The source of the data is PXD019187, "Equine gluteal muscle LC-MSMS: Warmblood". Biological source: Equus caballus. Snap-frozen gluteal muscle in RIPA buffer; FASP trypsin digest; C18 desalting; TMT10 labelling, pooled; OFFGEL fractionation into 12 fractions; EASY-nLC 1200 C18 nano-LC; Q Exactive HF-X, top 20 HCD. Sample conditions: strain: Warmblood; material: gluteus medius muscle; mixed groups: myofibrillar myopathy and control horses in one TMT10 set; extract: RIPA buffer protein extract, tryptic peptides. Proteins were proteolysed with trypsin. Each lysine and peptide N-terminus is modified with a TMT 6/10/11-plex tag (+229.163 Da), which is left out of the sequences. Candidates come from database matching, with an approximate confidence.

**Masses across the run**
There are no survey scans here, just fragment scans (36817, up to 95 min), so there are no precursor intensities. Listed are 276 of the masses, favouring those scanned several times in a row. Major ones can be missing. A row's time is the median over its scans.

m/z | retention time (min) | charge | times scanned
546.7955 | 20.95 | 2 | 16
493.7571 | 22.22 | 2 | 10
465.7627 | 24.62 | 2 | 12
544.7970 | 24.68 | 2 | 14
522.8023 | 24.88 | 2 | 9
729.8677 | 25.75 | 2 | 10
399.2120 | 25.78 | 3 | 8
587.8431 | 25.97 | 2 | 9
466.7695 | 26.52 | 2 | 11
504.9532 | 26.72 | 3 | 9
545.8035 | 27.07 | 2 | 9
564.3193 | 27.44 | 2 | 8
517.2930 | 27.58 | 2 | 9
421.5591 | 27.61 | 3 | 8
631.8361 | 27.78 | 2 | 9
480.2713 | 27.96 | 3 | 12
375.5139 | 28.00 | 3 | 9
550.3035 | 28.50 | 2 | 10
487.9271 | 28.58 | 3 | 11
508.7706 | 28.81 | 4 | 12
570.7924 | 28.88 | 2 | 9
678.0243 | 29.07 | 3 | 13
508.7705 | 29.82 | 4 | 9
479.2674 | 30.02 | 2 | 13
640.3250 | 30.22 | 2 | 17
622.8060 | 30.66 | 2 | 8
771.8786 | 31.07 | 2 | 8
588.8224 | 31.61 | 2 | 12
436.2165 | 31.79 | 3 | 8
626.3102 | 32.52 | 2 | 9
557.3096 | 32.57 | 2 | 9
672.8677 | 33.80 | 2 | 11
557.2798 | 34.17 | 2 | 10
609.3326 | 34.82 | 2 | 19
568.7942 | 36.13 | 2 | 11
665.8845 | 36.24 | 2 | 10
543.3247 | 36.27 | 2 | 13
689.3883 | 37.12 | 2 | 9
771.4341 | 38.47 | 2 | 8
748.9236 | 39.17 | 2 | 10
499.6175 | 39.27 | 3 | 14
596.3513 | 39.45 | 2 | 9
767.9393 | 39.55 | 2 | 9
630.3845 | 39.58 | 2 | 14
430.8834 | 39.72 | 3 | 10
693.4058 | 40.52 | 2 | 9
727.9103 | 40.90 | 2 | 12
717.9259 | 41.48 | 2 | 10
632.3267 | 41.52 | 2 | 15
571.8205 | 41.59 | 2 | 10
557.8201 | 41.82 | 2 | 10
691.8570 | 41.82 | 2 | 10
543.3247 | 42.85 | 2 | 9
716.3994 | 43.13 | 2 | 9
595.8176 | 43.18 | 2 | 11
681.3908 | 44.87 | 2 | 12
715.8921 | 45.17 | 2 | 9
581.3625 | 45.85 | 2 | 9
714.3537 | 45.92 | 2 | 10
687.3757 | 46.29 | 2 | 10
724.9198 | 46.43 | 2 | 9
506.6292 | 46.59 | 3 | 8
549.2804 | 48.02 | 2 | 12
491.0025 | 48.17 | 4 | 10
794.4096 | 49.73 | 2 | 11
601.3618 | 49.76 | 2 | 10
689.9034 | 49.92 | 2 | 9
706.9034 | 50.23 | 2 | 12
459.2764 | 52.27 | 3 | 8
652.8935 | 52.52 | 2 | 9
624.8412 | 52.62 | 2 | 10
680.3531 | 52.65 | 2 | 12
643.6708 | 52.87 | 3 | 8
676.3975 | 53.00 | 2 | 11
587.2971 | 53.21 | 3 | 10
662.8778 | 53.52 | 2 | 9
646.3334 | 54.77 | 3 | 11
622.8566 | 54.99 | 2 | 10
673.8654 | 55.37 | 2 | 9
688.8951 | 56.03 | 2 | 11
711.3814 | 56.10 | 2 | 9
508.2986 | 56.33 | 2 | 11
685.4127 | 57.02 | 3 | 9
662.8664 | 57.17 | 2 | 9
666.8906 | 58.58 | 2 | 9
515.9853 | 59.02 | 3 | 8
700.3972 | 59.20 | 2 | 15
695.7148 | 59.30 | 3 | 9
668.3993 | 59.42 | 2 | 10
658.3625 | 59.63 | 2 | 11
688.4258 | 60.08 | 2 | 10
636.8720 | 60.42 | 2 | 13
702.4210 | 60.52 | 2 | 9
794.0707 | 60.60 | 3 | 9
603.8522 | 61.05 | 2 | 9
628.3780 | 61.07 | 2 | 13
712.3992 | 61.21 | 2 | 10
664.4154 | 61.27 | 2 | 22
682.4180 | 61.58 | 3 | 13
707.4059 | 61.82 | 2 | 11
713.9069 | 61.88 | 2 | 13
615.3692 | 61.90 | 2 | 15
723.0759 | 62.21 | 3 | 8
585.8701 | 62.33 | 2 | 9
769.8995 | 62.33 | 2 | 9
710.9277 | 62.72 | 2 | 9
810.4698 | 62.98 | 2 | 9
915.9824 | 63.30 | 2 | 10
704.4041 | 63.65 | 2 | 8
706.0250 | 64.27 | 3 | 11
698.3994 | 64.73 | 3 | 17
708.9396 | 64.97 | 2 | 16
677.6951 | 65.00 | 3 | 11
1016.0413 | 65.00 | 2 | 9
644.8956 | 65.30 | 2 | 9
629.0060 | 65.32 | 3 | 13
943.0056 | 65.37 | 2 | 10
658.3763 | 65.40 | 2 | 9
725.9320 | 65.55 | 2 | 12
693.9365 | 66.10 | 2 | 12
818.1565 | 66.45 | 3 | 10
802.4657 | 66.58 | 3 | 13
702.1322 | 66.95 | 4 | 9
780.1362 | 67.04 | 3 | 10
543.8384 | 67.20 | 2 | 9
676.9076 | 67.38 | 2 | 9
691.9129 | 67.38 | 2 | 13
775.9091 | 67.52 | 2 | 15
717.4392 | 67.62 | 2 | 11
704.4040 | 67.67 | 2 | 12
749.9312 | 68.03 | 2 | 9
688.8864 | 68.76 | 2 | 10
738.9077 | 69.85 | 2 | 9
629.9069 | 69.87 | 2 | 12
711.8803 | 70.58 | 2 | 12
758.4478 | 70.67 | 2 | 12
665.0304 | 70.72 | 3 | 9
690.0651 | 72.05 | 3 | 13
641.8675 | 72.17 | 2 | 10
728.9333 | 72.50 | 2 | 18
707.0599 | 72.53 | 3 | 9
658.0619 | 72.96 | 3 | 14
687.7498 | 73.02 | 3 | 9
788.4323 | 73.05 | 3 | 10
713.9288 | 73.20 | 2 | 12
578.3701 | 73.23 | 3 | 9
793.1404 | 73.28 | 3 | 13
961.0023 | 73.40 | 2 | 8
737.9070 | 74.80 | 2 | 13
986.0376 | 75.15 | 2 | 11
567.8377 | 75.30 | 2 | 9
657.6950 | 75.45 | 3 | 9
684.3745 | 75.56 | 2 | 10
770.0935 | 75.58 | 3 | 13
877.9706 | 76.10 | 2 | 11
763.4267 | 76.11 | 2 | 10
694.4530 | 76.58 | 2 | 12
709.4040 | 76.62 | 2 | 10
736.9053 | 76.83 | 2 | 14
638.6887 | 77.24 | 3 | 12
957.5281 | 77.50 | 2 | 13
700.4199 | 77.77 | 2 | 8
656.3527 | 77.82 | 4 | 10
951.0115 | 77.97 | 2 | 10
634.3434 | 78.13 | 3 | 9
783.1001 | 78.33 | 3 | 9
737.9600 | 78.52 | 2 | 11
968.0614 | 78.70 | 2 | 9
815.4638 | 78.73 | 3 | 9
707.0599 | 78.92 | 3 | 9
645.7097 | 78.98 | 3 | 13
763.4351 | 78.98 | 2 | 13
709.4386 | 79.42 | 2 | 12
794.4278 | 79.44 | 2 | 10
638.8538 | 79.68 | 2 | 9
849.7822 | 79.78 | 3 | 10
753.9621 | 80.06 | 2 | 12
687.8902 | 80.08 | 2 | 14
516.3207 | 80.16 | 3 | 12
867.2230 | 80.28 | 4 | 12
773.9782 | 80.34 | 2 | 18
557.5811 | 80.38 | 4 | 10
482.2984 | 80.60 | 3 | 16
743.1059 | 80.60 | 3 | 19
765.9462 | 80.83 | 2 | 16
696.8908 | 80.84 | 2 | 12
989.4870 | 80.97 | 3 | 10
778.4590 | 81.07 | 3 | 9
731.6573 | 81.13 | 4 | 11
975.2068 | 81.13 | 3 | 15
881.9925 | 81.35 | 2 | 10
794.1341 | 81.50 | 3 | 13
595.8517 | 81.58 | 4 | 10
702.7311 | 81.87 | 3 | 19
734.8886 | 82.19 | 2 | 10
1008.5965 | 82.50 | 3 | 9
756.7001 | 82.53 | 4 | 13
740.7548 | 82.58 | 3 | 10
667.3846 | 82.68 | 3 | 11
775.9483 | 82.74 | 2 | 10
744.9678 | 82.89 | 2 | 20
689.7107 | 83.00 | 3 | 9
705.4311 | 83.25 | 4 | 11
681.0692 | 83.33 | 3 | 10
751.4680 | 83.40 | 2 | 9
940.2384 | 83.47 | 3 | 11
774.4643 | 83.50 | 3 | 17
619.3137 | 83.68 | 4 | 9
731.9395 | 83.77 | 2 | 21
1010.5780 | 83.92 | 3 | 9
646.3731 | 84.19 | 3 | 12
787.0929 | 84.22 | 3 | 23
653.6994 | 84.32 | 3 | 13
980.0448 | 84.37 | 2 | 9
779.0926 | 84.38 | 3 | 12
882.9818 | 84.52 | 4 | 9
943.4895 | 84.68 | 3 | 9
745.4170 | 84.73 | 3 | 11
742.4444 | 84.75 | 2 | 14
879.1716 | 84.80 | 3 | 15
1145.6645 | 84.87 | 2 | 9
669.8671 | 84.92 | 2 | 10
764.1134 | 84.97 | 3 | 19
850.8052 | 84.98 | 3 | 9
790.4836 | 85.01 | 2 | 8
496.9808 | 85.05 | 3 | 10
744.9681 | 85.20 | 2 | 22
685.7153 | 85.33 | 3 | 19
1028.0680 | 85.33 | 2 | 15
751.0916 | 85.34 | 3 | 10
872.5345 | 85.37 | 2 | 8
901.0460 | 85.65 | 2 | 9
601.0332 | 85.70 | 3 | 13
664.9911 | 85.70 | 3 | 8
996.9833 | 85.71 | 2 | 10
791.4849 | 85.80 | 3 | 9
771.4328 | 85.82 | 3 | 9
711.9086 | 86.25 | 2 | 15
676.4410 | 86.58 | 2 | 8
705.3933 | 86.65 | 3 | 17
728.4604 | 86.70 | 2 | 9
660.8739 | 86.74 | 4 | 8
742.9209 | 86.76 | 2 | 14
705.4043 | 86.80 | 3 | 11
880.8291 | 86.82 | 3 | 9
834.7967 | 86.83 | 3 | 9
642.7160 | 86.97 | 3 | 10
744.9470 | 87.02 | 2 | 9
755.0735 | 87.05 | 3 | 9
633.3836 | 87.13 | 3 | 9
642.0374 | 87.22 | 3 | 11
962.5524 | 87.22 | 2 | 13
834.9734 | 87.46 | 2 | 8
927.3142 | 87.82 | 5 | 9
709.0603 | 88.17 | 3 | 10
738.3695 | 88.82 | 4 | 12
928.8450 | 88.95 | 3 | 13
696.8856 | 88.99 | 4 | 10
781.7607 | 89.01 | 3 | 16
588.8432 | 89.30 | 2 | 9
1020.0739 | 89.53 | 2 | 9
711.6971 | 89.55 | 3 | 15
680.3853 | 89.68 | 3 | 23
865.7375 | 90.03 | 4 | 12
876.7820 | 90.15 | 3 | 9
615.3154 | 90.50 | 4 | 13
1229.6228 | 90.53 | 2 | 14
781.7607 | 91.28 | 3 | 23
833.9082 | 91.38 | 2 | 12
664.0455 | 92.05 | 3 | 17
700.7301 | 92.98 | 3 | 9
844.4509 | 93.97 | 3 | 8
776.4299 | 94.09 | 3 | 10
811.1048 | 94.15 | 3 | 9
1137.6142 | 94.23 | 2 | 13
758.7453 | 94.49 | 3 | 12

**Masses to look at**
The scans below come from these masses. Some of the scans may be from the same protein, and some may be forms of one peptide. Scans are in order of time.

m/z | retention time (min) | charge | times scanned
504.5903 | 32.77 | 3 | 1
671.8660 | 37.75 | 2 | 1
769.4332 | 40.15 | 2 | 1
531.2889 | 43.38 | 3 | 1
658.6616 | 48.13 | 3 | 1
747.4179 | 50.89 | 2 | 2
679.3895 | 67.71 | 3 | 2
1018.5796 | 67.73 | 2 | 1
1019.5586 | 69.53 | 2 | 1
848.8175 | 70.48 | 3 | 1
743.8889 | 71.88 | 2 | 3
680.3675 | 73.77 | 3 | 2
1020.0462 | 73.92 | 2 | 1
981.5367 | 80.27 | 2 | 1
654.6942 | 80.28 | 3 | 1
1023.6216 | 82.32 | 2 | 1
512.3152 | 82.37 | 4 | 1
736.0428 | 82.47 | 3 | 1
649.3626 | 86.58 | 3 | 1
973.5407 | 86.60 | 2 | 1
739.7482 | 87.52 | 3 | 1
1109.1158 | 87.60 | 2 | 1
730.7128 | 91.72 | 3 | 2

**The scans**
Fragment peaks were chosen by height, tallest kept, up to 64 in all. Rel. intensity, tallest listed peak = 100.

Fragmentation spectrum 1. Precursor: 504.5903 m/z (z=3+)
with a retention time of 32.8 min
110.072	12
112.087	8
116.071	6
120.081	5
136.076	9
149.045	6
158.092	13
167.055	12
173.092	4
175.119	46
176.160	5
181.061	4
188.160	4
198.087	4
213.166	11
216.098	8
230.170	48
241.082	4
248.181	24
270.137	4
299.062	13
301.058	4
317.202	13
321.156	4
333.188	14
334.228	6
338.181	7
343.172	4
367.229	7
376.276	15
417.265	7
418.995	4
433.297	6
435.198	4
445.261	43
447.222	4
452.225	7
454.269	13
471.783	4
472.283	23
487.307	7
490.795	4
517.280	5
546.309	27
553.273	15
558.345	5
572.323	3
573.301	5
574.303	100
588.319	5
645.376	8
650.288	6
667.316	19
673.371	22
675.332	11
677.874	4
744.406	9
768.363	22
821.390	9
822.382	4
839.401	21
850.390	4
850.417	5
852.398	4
First choice: SQEVATNTNYR
Certainty: very strong
Source protein: Nebulin (NEB, F6U1P4)
Fragment matches:
175.12 → y1
338.18 → y2
452.23 → y3
553.27 → y4
667.32 → y5
768.36 → y6
839.40 → y7
317.20 → b1
445.26 → b2
574.30 → b3
673.37 → b4
744.41 → b5
158.09 → y1-NH3
321.16 → y2-NH3
435.20 → y3-NH3
650.29 → y5-NH3
821.39 → y7-H2O
417.27 → a2
546.31 → a3
645.38 → a4
173.09 → AT internal
198.09 → TN-H2O internal
216.10 → TN internal
112.09 → imm. R-NH3
136.08 → imm. Y
230.17 → tag ion
822.38 → y7-H2O 13C

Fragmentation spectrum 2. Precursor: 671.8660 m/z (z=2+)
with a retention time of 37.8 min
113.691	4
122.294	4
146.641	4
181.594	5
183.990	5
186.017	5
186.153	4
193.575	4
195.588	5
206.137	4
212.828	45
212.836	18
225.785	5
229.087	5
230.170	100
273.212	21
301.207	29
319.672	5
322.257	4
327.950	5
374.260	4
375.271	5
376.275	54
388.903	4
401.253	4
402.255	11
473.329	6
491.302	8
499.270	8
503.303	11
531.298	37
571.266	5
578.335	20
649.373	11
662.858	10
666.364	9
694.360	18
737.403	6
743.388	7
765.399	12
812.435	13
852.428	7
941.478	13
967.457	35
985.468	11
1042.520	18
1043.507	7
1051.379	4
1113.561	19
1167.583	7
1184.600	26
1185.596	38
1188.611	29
First choice: ATEYASDK
Certainty: very strong
Source protein: Nebulin (NEB, F6U1P4)
Fragment matches:
376.28 → y1
491.30 → y2
578.34 → y3
649.37 → y4
812.44 → y5
941.48 → y6
1042.52 → y7
301.21 → b1
402.26 → b2
531.30 → b3
694.36 → b4
765.40 → b5
852.43 → b6
967.46 → b7
273.21 → a1
374.26 → a2
503.30 → a3
666.36 → a4
737.40 → a5
662.86 → parent-H2O++
230.17 → tag ion
1043.51 → y7 13C

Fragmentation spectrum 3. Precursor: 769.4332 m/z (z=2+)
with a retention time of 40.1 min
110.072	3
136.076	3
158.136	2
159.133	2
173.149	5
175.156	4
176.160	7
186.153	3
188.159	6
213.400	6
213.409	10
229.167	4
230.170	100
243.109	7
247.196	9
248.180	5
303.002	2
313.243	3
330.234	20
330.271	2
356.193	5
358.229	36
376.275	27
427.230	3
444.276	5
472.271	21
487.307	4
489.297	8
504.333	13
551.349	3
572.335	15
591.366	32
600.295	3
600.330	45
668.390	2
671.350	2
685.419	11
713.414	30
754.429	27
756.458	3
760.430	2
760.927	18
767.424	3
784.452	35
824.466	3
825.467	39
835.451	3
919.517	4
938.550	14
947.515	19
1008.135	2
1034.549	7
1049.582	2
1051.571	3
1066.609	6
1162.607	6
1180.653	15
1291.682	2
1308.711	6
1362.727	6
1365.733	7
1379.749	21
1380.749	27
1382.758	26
First choice: QNQIAYSQK
Certainty: very strong
Source protein: Nebulin (NEB, F6U1P4)
Fragment matches:
376.28 → y1
504.33 → y2
591.37 → y3
754.43 → y4
825.47 → y5
938.55 → y6
1066.61 → y7
1180.65 → y8
358.23 → b1
472.27 → b2
600.33 → b3
713.41 → b4
784.45 → b5
947.52 → b6
1034.55 → b7
1162.61 → b8
487.31 → y2-NH3
1049.58 → y7-NH3
767.42 → b5-NH3
330.23 → a1
444.28 → a2
572.34 → a3
685.42 → a4
756.46 → a5
919.52 → a6
760.43 → parent-H2O++
760.93 → parent-NH3++
243.11 → NQ internal
356.19 → NQI internal
427.23 → NQIA internal
136.08 → imm. Y
230.17 → tag ion

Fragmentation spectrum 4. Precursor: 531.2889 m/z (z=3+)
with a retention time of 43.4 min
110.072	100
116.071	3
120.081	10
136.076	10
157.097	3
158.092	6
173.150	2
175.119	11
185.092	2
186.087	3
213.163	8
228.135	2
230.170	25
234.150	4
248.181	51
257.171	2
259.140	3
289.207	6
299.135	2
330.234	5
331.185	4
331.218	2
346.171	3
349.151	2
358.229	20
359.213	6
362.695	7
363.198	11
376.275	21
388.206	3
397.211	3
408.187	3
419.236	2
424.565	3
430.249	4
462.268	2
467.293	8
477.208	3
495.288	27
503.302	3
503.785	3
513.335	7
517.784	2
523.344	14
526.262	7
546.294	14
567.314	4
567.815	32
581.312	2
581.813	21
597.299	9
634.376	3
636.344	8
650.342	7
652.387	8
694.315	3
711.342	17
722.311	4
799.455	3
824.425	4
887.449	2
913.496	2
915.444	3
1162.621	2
First choice: QHPSNFEFK
Certainty: very strong
Source protein: Nebulin (NEB, F6U1P4)
Fragment matches:
376.28 → y1
523.34 → y2
652.39 → y3
799.46 → y4
913.50 → y5
358.23 → b1
495.29 → b2
397.21 → b5++
634.38 → y3-H2O
331.19 → b4-H2O++
388.21 → b5-H2O++
526.26 → b7-H2O++
330.23 → a1
467.29 → a2
157.10 → PS-CO internal
185.09 → PS internal
299.14 → PSN internal
349.15 → SNF internal
722.31 → PSNFEF internal
110.07 → imm. H
120.08 → imm. F
230.17 → tag ion

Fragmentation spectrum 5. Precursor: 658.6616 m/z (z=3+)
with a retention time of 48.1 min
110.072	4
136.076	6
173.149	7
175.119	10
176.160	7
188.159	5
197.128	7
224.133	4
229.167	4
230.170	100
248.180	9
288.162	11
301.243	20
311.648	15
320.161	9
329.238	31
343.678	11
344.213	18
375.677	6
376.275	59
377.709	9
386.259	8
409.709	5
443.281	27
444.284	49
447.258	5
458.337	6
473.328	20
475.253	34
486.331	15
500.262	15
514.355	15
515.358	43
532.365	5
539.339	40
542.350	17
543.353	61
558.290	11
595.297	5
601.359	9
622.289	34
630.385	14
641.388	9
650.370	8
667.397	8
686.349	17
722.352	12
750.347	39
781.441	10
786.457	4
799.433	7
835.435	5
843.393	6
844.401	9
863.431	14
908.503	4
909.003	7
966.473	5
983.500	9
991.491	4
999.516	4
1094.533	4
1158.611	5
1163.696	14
First choice: NMM(+15.99)QIQSDNQYK
Certainty: strong
Source protein: Nebulin (NEB, F6U1P4)
Fragment matches:
376.28 → y1
539.34 → y2
667.40 → y3
781.44 → y4
983.50 → y6
344.21 → b1
475.25 → b2
622.29 → b3
750.35 → b4
863.43 → b5
991.49 → b6
650.37 → y3-NH3
966.47 → y6-NH3
1094.53 → y7-NH3
558.29 → b3-CH4SO
686.35 → b4-CH4SO
799.43 → b5-CH4SO
447.26 → a2
722.35 → a4
835.44 → a5
136.08 → imm. Y
230.17 → tag ion

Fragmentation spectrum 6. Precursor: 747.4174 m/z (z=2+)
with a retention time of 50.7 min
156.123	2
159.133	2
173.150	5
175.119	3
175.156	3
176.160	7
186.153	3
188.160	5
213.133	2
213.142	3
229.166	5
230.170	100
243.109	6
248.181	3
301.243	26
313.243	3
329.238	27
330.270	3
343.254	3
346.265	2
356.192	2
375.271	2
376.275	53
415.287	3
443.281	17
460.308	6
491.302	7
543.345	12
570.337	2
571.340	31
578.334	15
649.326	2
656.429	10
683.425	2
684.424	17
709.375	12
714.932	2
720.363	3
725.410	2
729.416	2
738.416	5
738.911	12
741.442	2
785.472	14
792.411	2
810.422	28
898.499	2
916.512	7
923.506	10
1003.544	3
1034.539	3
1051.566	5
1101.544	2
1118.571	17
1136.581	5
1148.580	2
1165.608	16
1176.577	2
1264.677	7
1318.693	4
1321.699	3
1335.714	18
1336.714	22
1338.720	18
First choice: VNQITMSDK
Certainty: very strong
Source protein: Nebulin (NEB, F6U1P4)
Fragment matches:
376.28 → y1
491.30 → y2
578.33 → y3
709.38 → y4
810.42 → y5
923.51 → y6
1051.57 → y7
1165.61 → y8
329.24 → b1
443.28 → b2
571.34 → b3
684.42 → b4
785.47 → b5
916.51 → b6
1003.54 → b7
1118.57 → b8
792.41 → y5-H2O
1034.54 → y7-NH3
1148.58 → y8-NH3
898.50 → b6-H2O
1101.54 → b8-NH3
301.24 → a1
415.29 → a2
543.35 → a3
656.43 → a4
738.42 → parent-H2O++
738.91 → parent-NH3++
243.11 → NQ internal
356.19 → NQI internal
230.17 → tag ion

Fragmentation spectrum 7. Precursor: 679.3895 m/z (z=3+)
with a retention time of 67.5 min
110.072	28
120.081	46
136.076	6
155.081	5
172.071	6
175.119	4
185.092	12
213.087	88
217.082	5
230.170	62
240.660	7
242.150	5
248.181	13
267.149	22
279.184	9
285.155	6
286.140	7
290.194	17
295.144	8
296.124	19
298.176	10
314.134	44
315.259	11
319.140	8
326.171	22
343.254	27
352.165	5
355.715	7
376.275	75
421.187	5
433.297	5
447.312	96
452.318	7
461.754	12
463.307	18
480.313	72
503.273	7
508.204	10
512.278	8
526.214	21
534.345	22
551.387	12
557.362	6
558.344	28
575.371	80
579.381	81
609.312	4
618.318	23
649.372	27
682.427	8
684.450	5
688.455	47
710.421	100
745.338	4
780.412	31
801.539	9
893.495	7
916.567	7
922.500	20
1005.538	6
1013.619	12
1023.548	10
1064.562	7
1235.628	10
First choice: IHVMPDTPDILQAK
Certainty: very strong
Source protein: Nebulin (NEB, F6U1P4)
Fragment matches:
376.28 → y1
447.31 → y2
575.37 → y3
688.46 → y4
801.54 → y5
916.57 → y6
1013.62 → y7
343.25 → b1
480.31 → b2
240.66 → b2++
579.38 → b3
290.19 → b3++
710.42 → b4
355.72 → b4++
922.50 → b6
461.75 → b6++
1023.55 → b7
512.28 → b7++
1235.63 → b9
618.32 → b9++
557.36 → y3-H2O
558.34 → y3-NH3
1005.54 → b7-H2O
503.27 → b7-H2O++
609.31 → b9-H2O++
315.26 → a1
452.32 → a2
551.39 → a3
682.43 → a4
185.09 → PD-CO internal
213.09 → PD internal
217.08 → DT internal
242.15 → LQ internal
296.12 → PDT-H2O internal
314.13 → PDT internal
326.17 → PDI internal
526.21 → PDTPD internal
110.07 → imm. H
230.17 → tag ion

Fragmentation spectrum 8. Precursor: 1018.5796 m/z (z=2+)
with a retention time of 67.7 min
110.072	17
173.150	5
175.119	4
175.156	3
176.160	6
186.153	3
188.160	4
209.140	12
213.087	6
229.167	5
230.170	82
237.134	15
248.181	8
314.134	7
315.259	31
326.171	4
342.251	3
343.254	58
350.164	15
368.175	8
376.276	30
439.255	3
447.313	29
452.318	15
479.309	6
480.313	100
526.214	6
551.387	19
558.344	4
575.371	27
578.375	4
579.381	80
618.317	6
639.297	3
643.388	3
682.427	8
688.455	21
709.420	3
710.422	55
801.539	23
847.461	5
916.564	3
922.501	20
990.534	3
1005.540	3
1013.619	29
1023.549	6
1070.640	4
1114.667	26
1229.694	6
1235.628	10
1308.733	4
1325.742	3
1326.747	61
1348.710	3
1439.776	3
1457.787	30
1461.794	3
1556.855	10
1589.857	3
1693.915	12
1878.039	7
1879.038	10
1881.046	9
Same neutral mass as scan 7, in a different charge state and at about the same time. Recurring here: scan 7's b9++, y1, y2, y3, y4, y5, y6 and y7.
First choice: IHVMPDTPDILQAK
Certainty: very strong
Source protein: Nebulin (NEB, F6U1P4)
Fragment matches:
376.28 → y1
447.31 → y2
575.37 → y3
688.46 → y4
801.54 → y5
916.56 → y6
1013.62 → y7
1114.67 → y8
1229.69 → y9
1326.75 → y10
1457.79 → y11
1556.86 → y12
1693.92 → y13
847.46 → y13++
343.25 → b1
480.31 → b2
579.38 → b3
710.42 → b4
922.50 → b6
1023.55 → b7
1235.63 → b9
618.32 → b9++
1348.71 → b10
1461.79 → b11
1589.86 → b12
558.34 → y3-NH3
1308.73 → y10-H2O
1439.78 → y11-H2O
1005.54 → b7-H2O
315.26 → a1
452.32 → a2
551.39 → a3
682.43 → a4
209.14 → HV-CO internal
213.09 → PD internal
237.13 → HV internal
314.13 → PDT internal
326.17 → PDI internal
368.18 → HVM internal
439.26 → PDIL internal
526.21 → PDTPD internal
639.30 → PDTPDI internal
110.07 → imm. H
230.17 → tag ion

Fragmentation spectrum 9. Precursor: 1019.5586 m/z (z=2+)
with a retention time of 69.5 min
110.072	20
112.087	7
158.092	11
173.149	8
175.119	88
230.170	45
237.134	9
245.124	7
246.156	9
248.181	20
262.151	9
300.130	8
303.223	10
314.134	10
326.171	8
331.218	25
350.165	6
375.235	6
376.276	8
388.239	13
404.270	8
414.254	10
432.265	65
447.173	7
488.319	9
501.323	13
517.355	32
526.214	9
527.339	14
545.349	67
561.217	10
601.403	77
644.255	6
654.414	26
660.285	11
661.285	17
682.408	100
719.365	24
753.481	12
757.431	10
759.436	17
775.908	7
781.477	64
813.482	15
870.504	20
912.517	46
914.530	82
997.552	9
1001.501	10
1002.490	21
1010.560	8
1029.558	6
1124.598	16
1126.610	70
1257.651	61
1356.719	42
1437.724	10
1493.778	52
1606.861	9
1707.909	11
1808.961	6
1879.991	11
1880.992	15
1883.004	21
First choice: TTIHVMPDTPDILLSR
Certainty: very strong
Source protein: Nebulin (NEB, F6U1P4)
Fragment matches:
175.12 → y1
262.15 → y2
375.24 → y3
488.32 → y4
601.40 → y5
813.48 → y7
914.53 → y8
1029.56 → y9
1126.61 → y10
1257.65 → y11
1356.72 → y12
1493.78 → y13
1606.86 → y14
1707.91 → y15
331.22 → b1
432.27 → b2
545.35 → b3
682.41 → b4
781.48 → b5
912.52 → b6
1124.60 → b8
1437.72 → b11
719.37 → b11++
775.91 → b12++
158.09 → y1-NH3
245.12 → y2-NH3
414.25 → b2-H2O
527.34 → b3-H2O
303.22 → a1
404.27 → a2
517.36 → a3
654.41 → a4
753.48 → a5
1010.56 → parent-H2O++
237.13 → HV internal
314.13 → PDT internal
326.17 → PDI internal
526.21 → PDTPD internal
110.07 → imm. H
112.09 → imm. R-NH3
230.17 → tag ion

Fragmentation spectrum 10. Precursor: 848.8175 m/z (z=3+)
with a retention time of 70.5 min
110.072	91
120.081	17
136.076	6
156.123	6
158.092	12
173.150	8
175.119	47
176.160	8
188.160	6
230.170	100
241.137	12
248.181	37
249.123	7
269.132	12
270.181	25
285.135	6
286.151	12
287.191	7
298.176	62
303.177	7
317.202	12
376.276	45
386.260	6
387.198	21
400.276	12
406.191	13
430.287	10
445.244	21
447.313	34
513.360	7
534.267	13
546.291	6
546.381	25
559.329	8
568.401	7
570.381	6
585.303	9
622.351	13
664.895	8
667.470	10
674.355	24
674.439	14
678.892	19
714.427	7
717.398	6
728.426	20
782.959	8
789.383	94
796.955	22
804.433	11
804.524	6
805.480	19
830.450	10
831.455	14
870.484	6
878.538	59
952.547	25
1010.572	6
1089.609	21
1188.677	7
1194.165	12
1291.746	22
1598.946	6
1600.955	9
First choice: SLEDDPKLVHFMQVAK
Certainty: very strong
Source protein: Nebulin (NEB, F6U1P4)
Fragment matches:
376.28 → y1
447.31 → y2
546.38 → y3
674.44 → y4
805.48 → y5
952.55 → y6
1089.61 → y7
1188.68 → y8
878.54 → y11++
317.20 → b1
430.29 → b2
559.33 → b3
674.36 → b4
789.38 → b5
622.35 → b7++
678.89 → b8++
728.43 → b9++
796.96 → b10++
870.48 → b11++
285.14 → HF internal
568.40 → PKL internal
667.47 → PKLV internal
804.52 → PKLVH internal
110.07 → imm. H
120.08 → imm. F
230.17 → tag ion

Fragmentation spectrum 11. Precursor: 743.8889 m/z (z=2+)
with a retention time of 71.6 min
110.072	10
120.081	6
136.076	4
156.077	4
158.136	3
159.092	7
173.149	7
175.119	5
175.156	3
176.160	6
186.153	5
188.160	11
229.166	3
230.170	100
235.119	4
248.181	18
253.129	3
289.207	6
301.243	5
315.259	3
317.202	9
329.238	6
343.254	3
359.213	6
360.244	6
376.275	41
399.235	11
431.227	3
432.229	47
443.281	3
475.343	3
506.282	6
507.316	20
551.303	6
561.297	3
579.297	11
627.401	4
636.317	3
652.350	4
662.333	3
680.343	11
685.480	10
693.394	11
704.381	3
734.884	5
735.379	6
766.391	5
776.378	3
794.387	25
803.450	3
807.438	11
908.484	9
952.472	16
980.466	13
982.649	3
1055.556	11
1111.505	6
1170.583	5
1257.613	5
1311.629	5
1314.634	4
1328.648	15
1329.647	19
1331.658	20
First choice: SDFTNWMK
Certainty: very strong
Source protein: Nebulin (NEB, F6U1P4)
Fragment matches:
376.28 → y1
507.32 → y2
693.39 → y3
807.44 → y4
908.48 → y5
1055.56 → y6
1170.58 → y7
317.20 → b1
432.23 → b2
579.30 → b3
680.34 → b4
794.39 → b5
980.47 → b6
1111.51 → b7
662.33 → b4-H2O
776.38 → b5-H2O
289.21 → a1
551.30 → a3
652.35 → a4
766.39 → a5
952.47 → a6
734.88 → parent-H2O++
735.38 → parent-NH3++
120.08 → imm. F
159.09 → imm. W
230.17 → tag ion
Likely interfering peptide: EFPTVPLVK, 2+, precursor 744.46. Ions: y2 475.34, b2 506.28, y4 685.48, b4 704.38, b5 803.45, y7 982.65

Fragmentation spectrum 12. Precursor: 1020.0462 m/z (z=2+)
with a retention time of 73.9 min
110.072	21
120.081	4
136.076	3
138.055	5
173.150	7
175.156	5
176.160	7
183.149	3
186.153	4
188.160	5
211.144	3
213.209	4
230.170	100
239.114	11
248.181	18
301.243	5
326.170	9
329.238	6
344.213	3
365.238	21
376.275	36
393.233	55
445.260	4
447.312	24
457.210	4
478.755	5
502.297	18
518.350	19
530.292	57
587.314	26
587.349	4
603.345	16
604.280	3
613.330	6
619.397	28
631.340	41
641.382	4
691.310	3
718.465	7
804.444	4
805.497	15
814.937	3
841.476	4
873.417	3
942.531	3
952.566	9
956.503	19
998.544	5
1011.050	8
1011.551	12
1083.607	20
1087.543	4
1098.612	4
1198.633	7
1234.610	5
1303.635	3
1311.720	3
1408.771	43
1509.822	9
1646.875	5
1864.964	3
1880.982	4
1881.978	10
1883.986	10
First choice: YHTPLDMFSVTAAK
Certainty: very strong
Source protein: Nebulin (NEB, F6U1P4)
Fragment matches:
376.28 → y1
447.31 → y2
518.35 → y3
619.40 → y4
718.47 → y5
805.50 → y6
952.57 → y7
1083.61 → y8
1198.63 → y9
1311.72 → y10
1408.77 → y11
1509.82 → y12
1646.88 → y13
393.23 → b1
530.29 → b2
631.34 → b3
841.48 → b5
956.50 → b6
1087.54 → b7
1234.61 → b8
814.94 → y13-H2O++
613.33 → b3-H2O
1303.64 → b9-H2O
365.24 → a1
502.30 → a2
603.35 → a3
1011.05 → parent-H2O++
1011.55 → parent-NH3++
183.15 → PL-CO internal
211.14 → PL internal
239.11 → HT internal
326.17 → PLD internal
457.21 → PLDM internal
604.28 → PLDMF internal
691.31 → PLDMFS internal
110.07 → imm. H
120.08 → imm. F
136.08 → imm. Y
230.17 → tag ion

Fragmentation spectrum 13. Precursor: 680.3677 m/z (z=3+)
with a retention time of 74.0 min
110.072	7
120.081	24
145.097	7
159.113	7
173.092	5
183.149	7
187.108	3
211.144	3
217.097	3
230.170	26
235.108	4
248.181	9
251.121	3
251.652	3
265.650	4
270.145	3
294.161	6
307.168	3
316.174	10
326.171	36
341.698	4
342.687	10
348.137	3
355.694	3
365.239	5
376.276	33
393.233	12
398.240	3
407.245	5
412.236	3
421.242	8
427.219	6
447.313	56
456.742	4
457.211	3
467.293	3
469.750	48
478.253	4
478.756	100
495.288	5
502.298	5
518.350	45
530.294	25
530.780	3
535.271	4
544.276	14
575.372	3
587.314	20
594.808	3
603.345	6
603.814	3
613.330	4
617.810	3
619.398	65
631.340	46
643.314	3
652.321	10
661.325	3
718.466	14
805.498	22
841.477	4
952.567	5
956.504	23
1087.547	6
The same neutral mass as scan 12, in a different charge state and at about the same time. Shared peaks include that scan's b7, y1, y2, y3, y4, y5, y6 and y7.
First choice: YHTPLDMFSVTAAK
Certainty: very strong
Source protein: Nebulin (NEB, F6U1P4)
Fragment matches:
376.28 → y1
447.31 → y2
518.35 → y3
619.40 → y4
718.47 → y5
805.50 → y6
952.57 → y7
393.23 → b1
530.29 → b2
265.65 → b2++
631.34 → b3
316.17 → b3++
841.48 → b5
421.24 → b5++
956.50 → b6
478.76 → b6++
1087.55 → b7
544.28 → b7++
617.81 → b8++
661.33 → b9++
613.33 → b3-H2O
307.17 → b3-H2O++
355.69 → b4-H2O++
412.24 → b5-H2O++
469.75 → b6-H2O++
535.27 → b7-H2O++
652.32 → b9-H2O++
365.24 → a1
502.30 → a2
603.35 → a3
145.10 → TA-CO internal
159.11 → SV-CO internal
173.09 → TA internal
183.15 → PL-CO internal
187.11 → SV internal
211.14 → PL internal
217.10 → FS-H2O internal
235.11 → FS internal
326.17 → PLD internal
427.22 → TPLD internal
457.21 → PLDM internal
110.07 → imm. H
120.08 → imm. F
230.17 → tag ion

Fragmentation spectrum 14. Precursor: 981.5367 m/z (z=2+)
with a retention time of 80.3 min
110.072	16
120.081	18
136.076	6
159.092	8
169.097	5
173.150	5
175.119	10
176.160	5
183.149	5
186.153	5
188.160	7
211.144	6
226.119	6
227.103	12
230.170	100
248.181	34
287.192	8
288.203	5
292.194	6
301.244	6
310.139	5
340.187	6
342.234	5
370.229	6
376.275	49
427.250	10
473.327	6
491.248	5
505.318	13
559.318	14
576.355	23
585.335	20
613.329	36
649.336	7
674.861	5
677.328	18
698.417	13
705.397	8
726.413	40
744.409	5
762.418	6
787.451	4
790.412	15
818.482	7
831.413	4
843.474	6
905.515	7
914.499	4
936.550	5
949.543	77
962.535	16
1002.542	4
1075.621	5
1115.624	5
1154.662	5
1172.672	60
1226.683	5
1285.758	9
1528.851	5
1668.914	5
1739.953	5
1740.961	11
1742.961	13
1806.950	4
First choice: GM(+15.99)GWLPLGSLEAEK
Certainty: very strong
Source protein: Nebulin (NEB, F6U1P4)
Fragment matches:
376.28 → y1
505.32 → y2
576.36 → y3
705.40 → y4
818.48 → y5
905.52 → y6
962.54 → y7
1075.62 → y8
1172.67 → y9
1285.76 → y10
1528.85 → y12
287.19 → b1
491.25 → b3
677.33 → b4
790.41 → b5
1154.66 → y9-H2O
370.23 → b2-CH4SO
427.25 → b3-CH4SO
613.33 → b4-CH4SO
726.41 → b5-CH4SO
936.55 → b7-CH4SO
649.34 → a4
762.42 → a5
949.54 → parent-CH4SO++
159.09 → imm. W
230.17 → tag ion

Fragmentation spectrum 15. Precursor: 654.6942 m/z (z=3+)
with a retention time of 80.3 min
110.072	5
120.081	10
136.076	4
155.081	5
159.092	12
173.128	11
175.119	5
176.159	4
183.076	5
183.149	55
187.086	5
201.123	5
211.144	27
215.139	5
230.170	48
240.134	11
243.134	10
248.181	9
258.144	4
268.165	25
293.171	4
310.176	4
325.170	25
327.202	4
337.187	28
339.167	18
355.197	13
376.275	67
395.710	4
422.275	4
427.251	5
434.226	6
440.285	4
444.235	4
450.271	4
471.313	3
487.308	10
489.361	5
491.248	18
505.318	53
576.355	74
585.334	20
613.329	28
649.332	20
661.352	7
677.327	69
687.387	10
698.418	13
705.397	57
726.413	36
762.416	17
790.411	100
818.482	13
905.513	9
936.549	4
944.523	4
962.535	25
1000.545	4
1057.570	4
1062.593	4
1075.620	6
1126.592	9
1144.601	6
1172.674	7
Same neutral mass as scan 14, at another charge and at about the same time. Shared peaks include that scan's y2, y3, y4, y5, y6, y7, y8 and y9.
First choice: GM(+15.99)GWLPLGSLEAEK
Certainty: very strong
Source protein: Nebulin (NEB, F6U1P4)
Fragment matches:
376.28 → y1
505.32 → y2
576.36 → y3
705.40 → y4
818.48 → y5
905.51 → y6
962.54 → y7
1075.62 → y8
1172.67 → y9
434.23 → b2
491.25 → b3
677.33 → b4
790.41 → b5
1000.55 → b7
1057.57 → b8
1144.60 → b9
487.31 → y2-H2O
687.39 → y4-H2O
944.52 → y7-H2O
427.25 → b3-CH4SO
613.33 → b4-CH4SO
726.41 → b5-CH4SO
936.55 → b7-CH4SO
1126.59 → b9-H2O
649.33 → a4
762.42 → a5
173.13 → SL-CO internal
183.15 → LP-CO internal
201.12 → SL internal
211.14 → LP internal
215.14 → LE-CO internal
240.13 → LGS-H2O internal
243.13 → LE internal
258.14 → LGS internal
268.17 → PLG internal
355.20 → PLGS internal
159.09 → imm. W
230.17 → tag ion

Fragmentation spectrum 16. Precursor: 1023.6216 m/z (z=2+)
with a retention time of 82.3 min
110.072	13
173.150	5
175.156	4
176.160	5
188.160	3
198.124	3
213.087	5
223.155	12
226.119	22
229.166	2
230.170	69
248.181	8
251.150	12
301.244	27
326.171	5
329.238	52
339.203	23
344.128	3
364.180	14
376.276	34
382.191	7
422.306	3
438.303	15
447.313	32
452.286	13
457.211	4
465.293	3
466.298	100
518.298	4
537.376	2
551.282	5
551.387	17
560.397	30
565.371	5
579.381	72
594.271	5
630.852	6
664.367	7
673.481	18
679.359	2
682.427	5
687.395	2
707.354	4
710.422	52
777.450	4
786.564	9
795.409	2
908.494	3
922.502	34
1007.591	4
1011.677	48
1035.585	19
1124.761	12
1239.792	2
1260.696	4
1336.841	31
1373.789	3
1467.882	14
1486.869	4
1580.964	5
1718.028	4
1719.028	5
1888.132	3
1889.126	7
First choice: VHIMPDIPQIILAK
Certainty: very strong
Source protein: Nebulin (NEB, F6U1P4)
Fragment matches:
376.28 → y1
447.31 → y2
560.40 → y3
673.48 → y4
786.56 → y5
1011.68 → y7
1124.76 → y8
1239.79 → y9
1336.84 → y10
1467.88 → y11
1580.96 → y12
1718.03 → y13
329.24 → b1
466.30 → b2
579.38 → b3
710.42 → b4
922.50 → b6
1035.59 → b7
518.30 → b7++
1260.70 → b9
630.85 → b9++
1373.79 → b10
687.40 → b10++
1486.87 → b11
301.24 → a1
438.30 → a2
551.39 → a3
682.43 → a4
1007.59 → a7
198.12 → PQ-CO internal
213.09 → PD internal
223.16 → HI-CO internal
226.12 → PQ internal
251.15 → HI internal
326.17 → PDI internal
339.20 → IPQ internal
344.13 → MPD internal
382.19 → HIM internal
452.29 → IPQI internal
457.21 → IMPD internal
551.28 → PDIPQ internal
565.37 → PQIIL internal
664.37 → PDIPQI internal
110.07 → imm. H
230.17 → tag ion
1719.03 → y13 13C

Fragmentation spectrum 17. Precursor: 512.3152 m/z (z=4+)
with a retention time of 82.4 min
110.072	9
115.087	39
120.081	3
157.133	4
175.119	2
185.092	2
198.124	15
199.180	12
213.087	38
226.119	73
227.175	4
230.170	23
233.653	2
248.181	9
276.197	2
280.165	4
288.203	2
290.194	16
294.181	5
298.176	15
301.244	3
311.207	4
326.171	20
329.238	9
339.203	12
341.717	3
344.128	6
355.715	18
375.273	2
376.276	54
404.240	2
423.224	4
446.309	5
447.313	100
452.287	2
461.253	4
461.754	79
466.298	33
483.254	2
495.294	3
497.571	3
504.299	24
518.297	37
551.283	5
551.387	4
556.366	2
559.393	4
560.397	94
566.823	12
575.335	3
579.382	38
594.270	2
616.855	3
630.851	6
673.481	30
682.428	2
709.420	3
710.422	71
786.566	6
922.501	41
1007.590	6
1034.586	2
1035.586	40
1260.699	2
The same neutral mass as scan 16, at another charge and at about the same time. Recurring here: that scan's b7++, b9, b9++, y1, y2, y3, y4 and y5.
First choice: VHIMPDIPQIILAK
Certainty: very strong
Source protein: Nebulin (NEB, F6U1P4)
Fragment matches:
376.28 → y1
447.31 → y2
560.40 → y3
673.48 → y4
786.57 → y5
329.24 → b1
466.30 → b2
233.65 → b2++
579.38 → b3
290.19 → b3++
710.42 → b4
355.72 → b4++
404.24 → b5++
922.50 → b6
461.75 → b6++
1035.59 → b7
518.30 → b7++
566.82 → b8++
1260.70 → b9
630.85 → b9++
301.24 → a1
551.39 → a3
682.43 → a4
1007.59 → a7
185.09 → PD-CO internal
198.12 → PQ-CO internal
199.18 → II-CO internal
213.09 → PD internal
226.12 → PQ internal
227.18 → II internal
326.17 → PDI internal
339.20 → IPQ internal
344.13 → MPD internal
423.22 → PDIP internal
452.29 → IPQI internal
551.28 → PDIPQ internal
110.07 → imm. H
230.17 → tag ion

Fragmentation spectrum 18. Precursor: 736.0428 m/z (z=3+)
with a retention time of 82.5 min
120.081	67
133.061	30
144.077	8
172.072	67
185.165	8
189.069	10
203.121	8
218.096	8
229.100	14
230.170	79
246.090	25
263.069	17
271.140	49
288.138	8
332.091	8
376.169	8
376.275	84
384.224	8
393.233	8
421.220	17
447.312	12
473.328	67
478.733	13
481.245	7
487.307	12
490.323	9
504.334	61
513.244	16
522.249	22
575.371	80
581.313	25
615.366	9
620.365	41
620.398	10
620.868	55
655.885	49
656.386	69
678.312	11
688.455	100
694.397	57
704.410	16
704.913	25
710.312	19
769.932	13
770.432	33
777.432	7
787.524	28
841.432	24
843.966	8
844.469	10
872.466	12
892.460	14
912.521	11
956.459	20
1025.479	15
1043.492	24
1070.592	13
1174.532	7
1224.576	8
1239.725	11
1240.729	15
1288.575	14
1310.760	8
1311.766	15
First choice: YSTLM(+15.99)DSMNMVLAQK
Certainty: very strong
Source protein: Nebulin (NEB, F6U1P4)
Fragment matches:
376.28 → y1
504.33 → y2
575.37 → y3
688.46 → y4
787.52 → y5
393.23 → b1
581.31 → b3
694.40 → b4
841.43 → b5
956.46 → b6
1043.49 → b7
1174.53 → b8
1288.58 → b9
487.31 → y2-NH3
777.43 → b5-CH4SO
892.46 → b6-CH4SO
1025.48 → b7-H2O
1224.58 → b9-CH4SO
230.17 → tag ion

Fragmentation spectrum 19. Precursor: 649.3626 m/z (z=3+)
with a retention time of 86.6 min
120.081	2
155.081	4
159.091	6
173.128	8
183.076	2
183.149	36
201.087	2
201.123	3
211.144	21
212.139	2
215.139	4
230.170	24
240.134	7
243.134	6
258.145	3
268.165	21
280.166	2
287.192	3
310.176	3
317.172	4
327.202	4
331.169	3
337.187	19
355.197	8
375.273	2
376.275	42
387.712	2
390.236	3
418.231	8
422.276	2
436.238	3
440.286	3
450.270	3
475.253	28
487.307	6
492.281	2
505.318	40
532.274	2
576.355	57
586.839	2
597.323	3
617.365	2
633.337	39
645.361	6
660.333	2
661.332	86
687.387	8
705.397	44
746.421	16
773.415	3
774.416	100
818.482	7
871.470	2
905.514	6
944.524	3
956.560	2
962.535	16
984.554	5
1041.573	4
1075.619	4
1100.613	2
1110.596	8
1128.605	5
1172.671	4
Relative to scan 14, this peptide measures about 15.99 Da lighter. The peaks in common include scan 14's y2, y3, y4, y5, y6, y7, y8 and y9. Moved by the same mass: that scan's b3 to 475.25, b4 to 661.33, b5 to 774.42.
First choice: GMGWLPLGSLEAEK
Certainty: very strong
Source protein: Nebulin (NEB, F6U1P4)
Fragment matches:
376.28 → y1
505.32 → y2
576.36 → y3
705.40 → y4
818.48 → y5
905.51 → y6
962.54 → y7
1075.62 → y8
1172.67 → y9
586.84 → y9++
287.19 → b1
418.23 → b2
475.25 → b3
661.33 → b4
774.42 → b5
871.47 → b6
984.55 → b7
1041.57 → b8
1128.61 → b9
487.31 → y2-H2O
280.17 → y3-NH3++
687.39 → y4-H2O
944.52 → y7-H2O
1110.60 → b9-H2O
390.24 → a2
633.34 → a4
746.42 → a5
956.56 → a7
1100.61 → a9
173.13 → SL-CO internal
183.08 → EA-H2O internal
183.15 → LP-CO internal
201.09 → EA internal
201.12 → SL internal
211.14 → LP internal
215.14 → LE-CO internal
240.13 → LGS-H2O internal
243.13 → LE internal
258.15 → LGS internal
268.17 → PLG internal
355.20 → PLGS internal
597.32 → PLGSLE internal
159.09 → imm. W
230.17 → tag ion

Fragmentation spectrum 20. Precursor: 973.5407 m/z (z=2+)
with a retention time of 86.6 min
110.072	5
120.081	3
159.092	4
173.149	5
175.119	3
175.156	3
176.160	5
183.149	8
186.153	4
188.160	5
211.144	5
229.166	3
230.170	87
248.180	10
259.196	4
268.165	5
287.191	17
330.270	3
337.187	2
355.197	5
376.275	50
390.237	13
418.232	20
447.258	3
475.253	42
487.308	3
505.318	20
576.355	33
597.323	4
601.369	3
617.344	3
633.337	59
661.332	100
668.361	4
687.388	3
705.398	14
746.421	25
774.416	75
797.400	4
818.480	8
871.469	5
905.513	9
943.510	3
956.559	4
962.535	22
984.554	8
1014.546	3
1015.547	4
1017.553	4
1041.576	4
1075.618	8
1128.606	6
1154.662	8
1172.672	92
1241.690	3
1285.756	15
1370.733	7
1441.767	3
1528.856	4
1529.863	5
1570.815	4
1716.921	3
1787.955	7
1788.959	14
The same neutral mass as scan 19, in a different charge state and at about the same time. Recurring here: that scan's y2, y3, y4, y5, y6, y7, y8 and y9.
First choice: GMGWLPLGSLEAEK
Certainty: very strong
Source protein: Nebulin (NEB, F6U1P4)
Fragment matches:
376.28 → y1
505.32 → y2
576.36 → y3
705.40 → y4
818.48 → y5
905.51 → y6
962.54 → y7
1075.62 → y8
1172.67 → y9
1285.76 → y10
1528.86 → y12
287.19 → b1
418.23 → b2
475.25 → b3
661.33 → b4
774.42 → b5
871.47 → b6
984.55 → b7
1041.58 → b8
1128.61 → b9
1241.69 → b10
1370.73 → b11
1441.77 → b12
1570.82 → b13
487.31 → y2-H2O
687.39 → y4-H2O
1154.66 → y9-H2O
259.20 → a1
390.24 → a2
447.26 → a3
633.34 → a4
746.42 → a5
956.56 → a7
183.15 → LP-CO internal
211.14 → LP internal
268.17 → PLG internal
355.20 → PLGS internal
597.32 → PLGSLE internal
159.09 → imm. W
230.17 → tag ion
1529.86 → y12 13C

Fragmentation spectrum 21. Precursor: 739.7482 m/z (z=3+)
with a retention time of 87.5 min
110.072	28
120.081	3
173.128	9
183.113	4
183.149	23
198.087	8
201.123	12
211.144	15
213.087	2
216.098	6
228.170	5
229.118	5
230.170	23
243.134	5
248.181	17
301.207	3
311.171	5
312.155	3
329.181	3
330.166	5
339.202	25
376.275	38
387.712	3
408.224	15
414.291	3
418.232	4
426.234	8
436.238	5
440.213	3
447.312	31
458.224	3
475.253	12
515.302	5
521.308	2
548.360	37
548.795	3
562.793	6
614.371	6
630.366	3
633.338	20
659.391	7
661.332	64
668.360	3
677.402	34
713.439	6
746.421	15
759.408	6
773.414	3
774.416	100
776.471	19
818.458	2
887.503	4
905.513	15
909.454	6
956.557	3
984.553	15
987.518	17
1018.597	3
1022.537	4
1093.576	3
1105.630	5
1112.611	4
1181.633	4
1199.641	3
First choice: GMGWIPIQSLEVETAK
Certainty: very strong
Source protein: Nebulin (NEB, F6U1P4)
Fragment matches:
376.28 → y1
447.31 → y2
548.36 → y3
677.40 → y4
339.20 → y4++
776.47 → y5
905.51 → y6
1018.60 → y7
1105.63 → y8
418.23 → b2
475.25 → b3
661.33 → b4
774.42 → b5
984.55 → b7
1112.61 → b8
1199.64 → b9
659.39 → y4-H2O
887.50 → y6-H2O
1181.63 → b9-H2O
633.34 → a4
746.42 → a5
956.56 → a7
173.13 → SL-CO internal
183.11 → SL-H2O internal
183.15 → IP-CO internal
198.09 → QS-H2O internal
201.12 → SL internal
211.14 → IP internal
216.10 → QS internal
229.12 → EV internal
243.13 → LE internal
311.17 → IQS-H2O internal
312.16 → SLE-H2O internal
329.18 → IQS internal
330.17 → SLE internal
426.23 → PIQS internal
458.22 → QSLE internal
668.36 → PIQSLE internal
230.17 → tag ion
Likely interfering peptide: IGDVVLSIDGISAQGMTHLEAQNK, 4+, precursor 739.40. Ions: b3 515.30, b4 614.37, b5 713.44, y5 818.46

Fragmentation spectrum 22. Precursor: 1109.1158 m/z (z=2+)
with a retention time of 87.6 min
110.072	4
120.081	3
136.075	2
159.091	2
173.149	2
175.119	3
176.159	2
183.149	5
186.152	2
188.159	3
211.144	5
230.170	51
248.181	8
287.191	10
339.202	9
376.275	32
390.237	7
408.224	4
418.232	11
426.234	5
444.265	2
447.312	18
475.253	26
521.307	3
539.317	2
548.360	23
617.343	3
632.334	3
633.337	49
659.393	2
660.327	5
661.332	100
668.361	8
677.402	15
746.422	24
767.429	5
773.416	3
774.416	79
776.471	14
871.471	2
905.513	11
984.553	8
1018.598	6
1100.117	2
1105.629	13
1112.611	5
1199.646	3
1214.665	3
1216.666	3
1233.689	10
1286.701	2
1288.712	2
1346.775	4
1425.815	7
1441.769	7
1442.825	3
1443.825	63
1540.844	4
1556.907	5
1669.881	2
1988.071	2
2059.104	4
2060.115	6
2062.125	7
Same neutral mass as scan 21, at another charge and at about the same time. Recurring here: that scan's y1, y2, y3, y4, y5, y6, y7 and y8.
First choice: GMGWIPIQSLEVETAK
Certainty: very strong
Source protein: Nebulin (NEB, F6U1P4)
Fragment matches:
376.28 → y1
447.31 → y2
548.36 → y3
677.40 → y4
776.47 → y5
905.51 → y6
1018.60 → y7
1105.63 → y8
1233.69 → y9
617.34 → y9++
1346.78 → y10
1443.83 → y11
1556.91 → y12
287.19 → b1
418.23 → b2
475.25 → b3
661.33 → b4
774.42 → b5
871.47 → b6
984.55 → b7
1112.61 → b8
1199.65 → b9
1441.77 → b11
1540.84 → b12
1669.88 → b13
659.39 → y4-H2O
1216.67 → y9-NH3
1425.82 → y11-H2O
390.24 → a2
633.34 → a4
746.42 → a5
1100.12 → parent-H2O++
183.15 → IP-CO internal
211.14 → IP internal
339.20 → PIQ internal
426.23 → PIQS internal
539.32 → PIQSL internal
668.36 → PIQSLE internal
159.09 → imm. W
230.17 → tag ion

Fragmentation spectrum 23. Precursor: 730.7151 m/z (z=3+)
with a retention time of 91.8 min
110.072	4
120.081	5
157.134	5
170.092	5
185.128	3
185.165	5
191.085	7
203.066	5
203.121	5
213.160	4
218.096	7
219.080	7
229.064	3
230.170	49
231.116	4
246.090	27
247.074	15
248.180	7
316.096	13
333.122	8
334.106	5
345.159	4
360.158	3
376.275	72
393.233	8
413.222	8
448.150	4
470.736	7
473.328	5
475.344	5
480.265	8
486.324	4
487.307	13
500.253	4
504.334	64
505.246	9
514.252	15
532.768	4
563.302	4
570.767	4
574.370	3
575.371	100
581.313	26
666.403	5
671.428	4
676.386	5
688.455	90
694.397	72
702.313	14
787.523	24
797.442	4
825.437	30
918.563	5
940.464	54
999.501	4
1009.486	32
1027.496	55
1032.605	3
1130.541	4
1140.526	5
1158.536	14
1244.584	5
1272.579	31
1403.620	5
Compared with scan 18, the neutral mass is about 15.98 Da lighter. Shared peaks include scan 18's b1, b3, b4, y1, y2, y3, y4 and y5. Shifted by that mass: that scan's b5 to 825.44, b6 to 940.46, b7 to 1027.50, b8 to 1158.54, b9 to 1272.58.
First choice: YSTLMDSMNMVLAQK
Certainty: very strong
Source protein: Nebulin (NEB, F6U1P4)
Fragment matches:
376.28 → y1
504.33 → y2
575.37 → y3
688.46 → y4
787.52 → y5
918.56 → y6
1032.61 → y7
393.23 → b1
480.27 → b2
581.31 → b3
694.40 → b4
825.44 → b5
940.46 → b6
1027.50 → b7
1158.54 → b8
1272.58 → b9
1403.62 → b10
486.32 → y2-H2O
487.31 → y2-NH3
671.43 → y4-NH3
563.30 → b3-H2O
676.39 → b4-H2O
1009.49 → b7-H2O
1140.53 → b8-H2O
666.40 → a4
797.44 → a5
999.50 → a7
1130.54 → a8
1244.58 → a9
157.13 → LA-CO internal
185.13 → LA internal
185.17 → VL-CO internal
191.09 → SM-CO internal
203.07 → DS internal
203.12 → MV-CO internal
213.16 → VL internal
218.10 → MN-CO internal
219.08 → SM internal
231.12 → MV internal
246.09 → MN internal
247.07 → MD internal
316.10 → MDS-H2O internal
333.12 → SMN internal
334.11 → MDS internal
345.16 → NMV internal
360.16 → LMD internal
448.15 → DSMN internal
230.17 → tag ion

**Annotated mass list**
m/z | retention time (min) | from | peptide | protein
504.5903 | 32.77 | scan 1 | SQEVATNTNYR | NEB
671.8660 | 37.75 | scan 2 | ATEYASDK | NEB
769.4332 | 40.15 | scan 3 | QNQIAYSQK | NEB
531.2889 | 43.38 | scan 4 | QHPSNFEFK | NEB
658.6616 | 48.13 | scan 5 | NMM(+15.99)QIQSDNQYK | NEB
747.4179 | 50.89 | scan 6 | VNQITMSDK | NEB
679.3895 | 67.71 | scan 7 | IHVMPDTPDILQAK | NEB
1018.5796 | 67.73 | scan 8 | IHVMPDTPDILQAK | NEB
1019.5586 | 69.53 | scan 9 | TTIHVMPDTPDILLSR | NEB
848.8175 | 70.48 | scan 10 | SLEDDPKLVHFMQVAK | NEB
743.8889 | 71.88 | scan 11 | SDFTNWMK | NEB
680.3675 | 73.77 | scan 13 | YHTPLDMFSVTAAK | NEB
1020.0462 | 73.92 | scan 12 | YHTPLDMFSVTAAK | NEB
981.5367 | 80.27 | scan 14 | GM(+15.99)GWLPLGSLEAEK | NEB
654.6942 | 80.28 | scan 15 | GM(+15.99)GWLPLGSLEAEK | NEB
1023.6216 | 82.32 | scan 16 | VHIMPDIPQIILAK | NEB
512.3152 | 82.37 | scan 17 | VHIMPDIPQIILAK | NEB
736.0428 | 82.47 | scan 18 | YSTLM(+15.99)DSMNMVLAQK | NEB
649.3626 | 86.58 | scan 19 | GMGWLPLGSLEAEK | NEB
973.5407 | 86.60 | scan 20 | GMGWLPLGSLEAEK | NEB
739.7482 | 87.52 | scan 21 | GMGWIPIQSLEVETAK | NEB
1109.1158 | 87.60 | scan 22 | GMGWIPIQSLEVETAK | NEB
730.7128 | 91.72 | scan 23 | YSTLMDSMNMVLAQK | NEB

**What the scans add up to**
- Scans 1, 2, 3, 4, 5, 6, 7, 8, 9, 10, 11, 12, 13, 14, 15, 16, 17, 18, 19, 20, 21, 22 and 23: 15 peptides of Nebulin (NEB, F6U1P4). These scans cover residues 1621-1634, 1636-1646, 1678-1701, 1754-1778, 1832-1847, 1910-1921, 1930-1943, 1965-1979, 2000-2013, 2191-2198, 2202-2210 and 2244-2266 of its 8067 residues.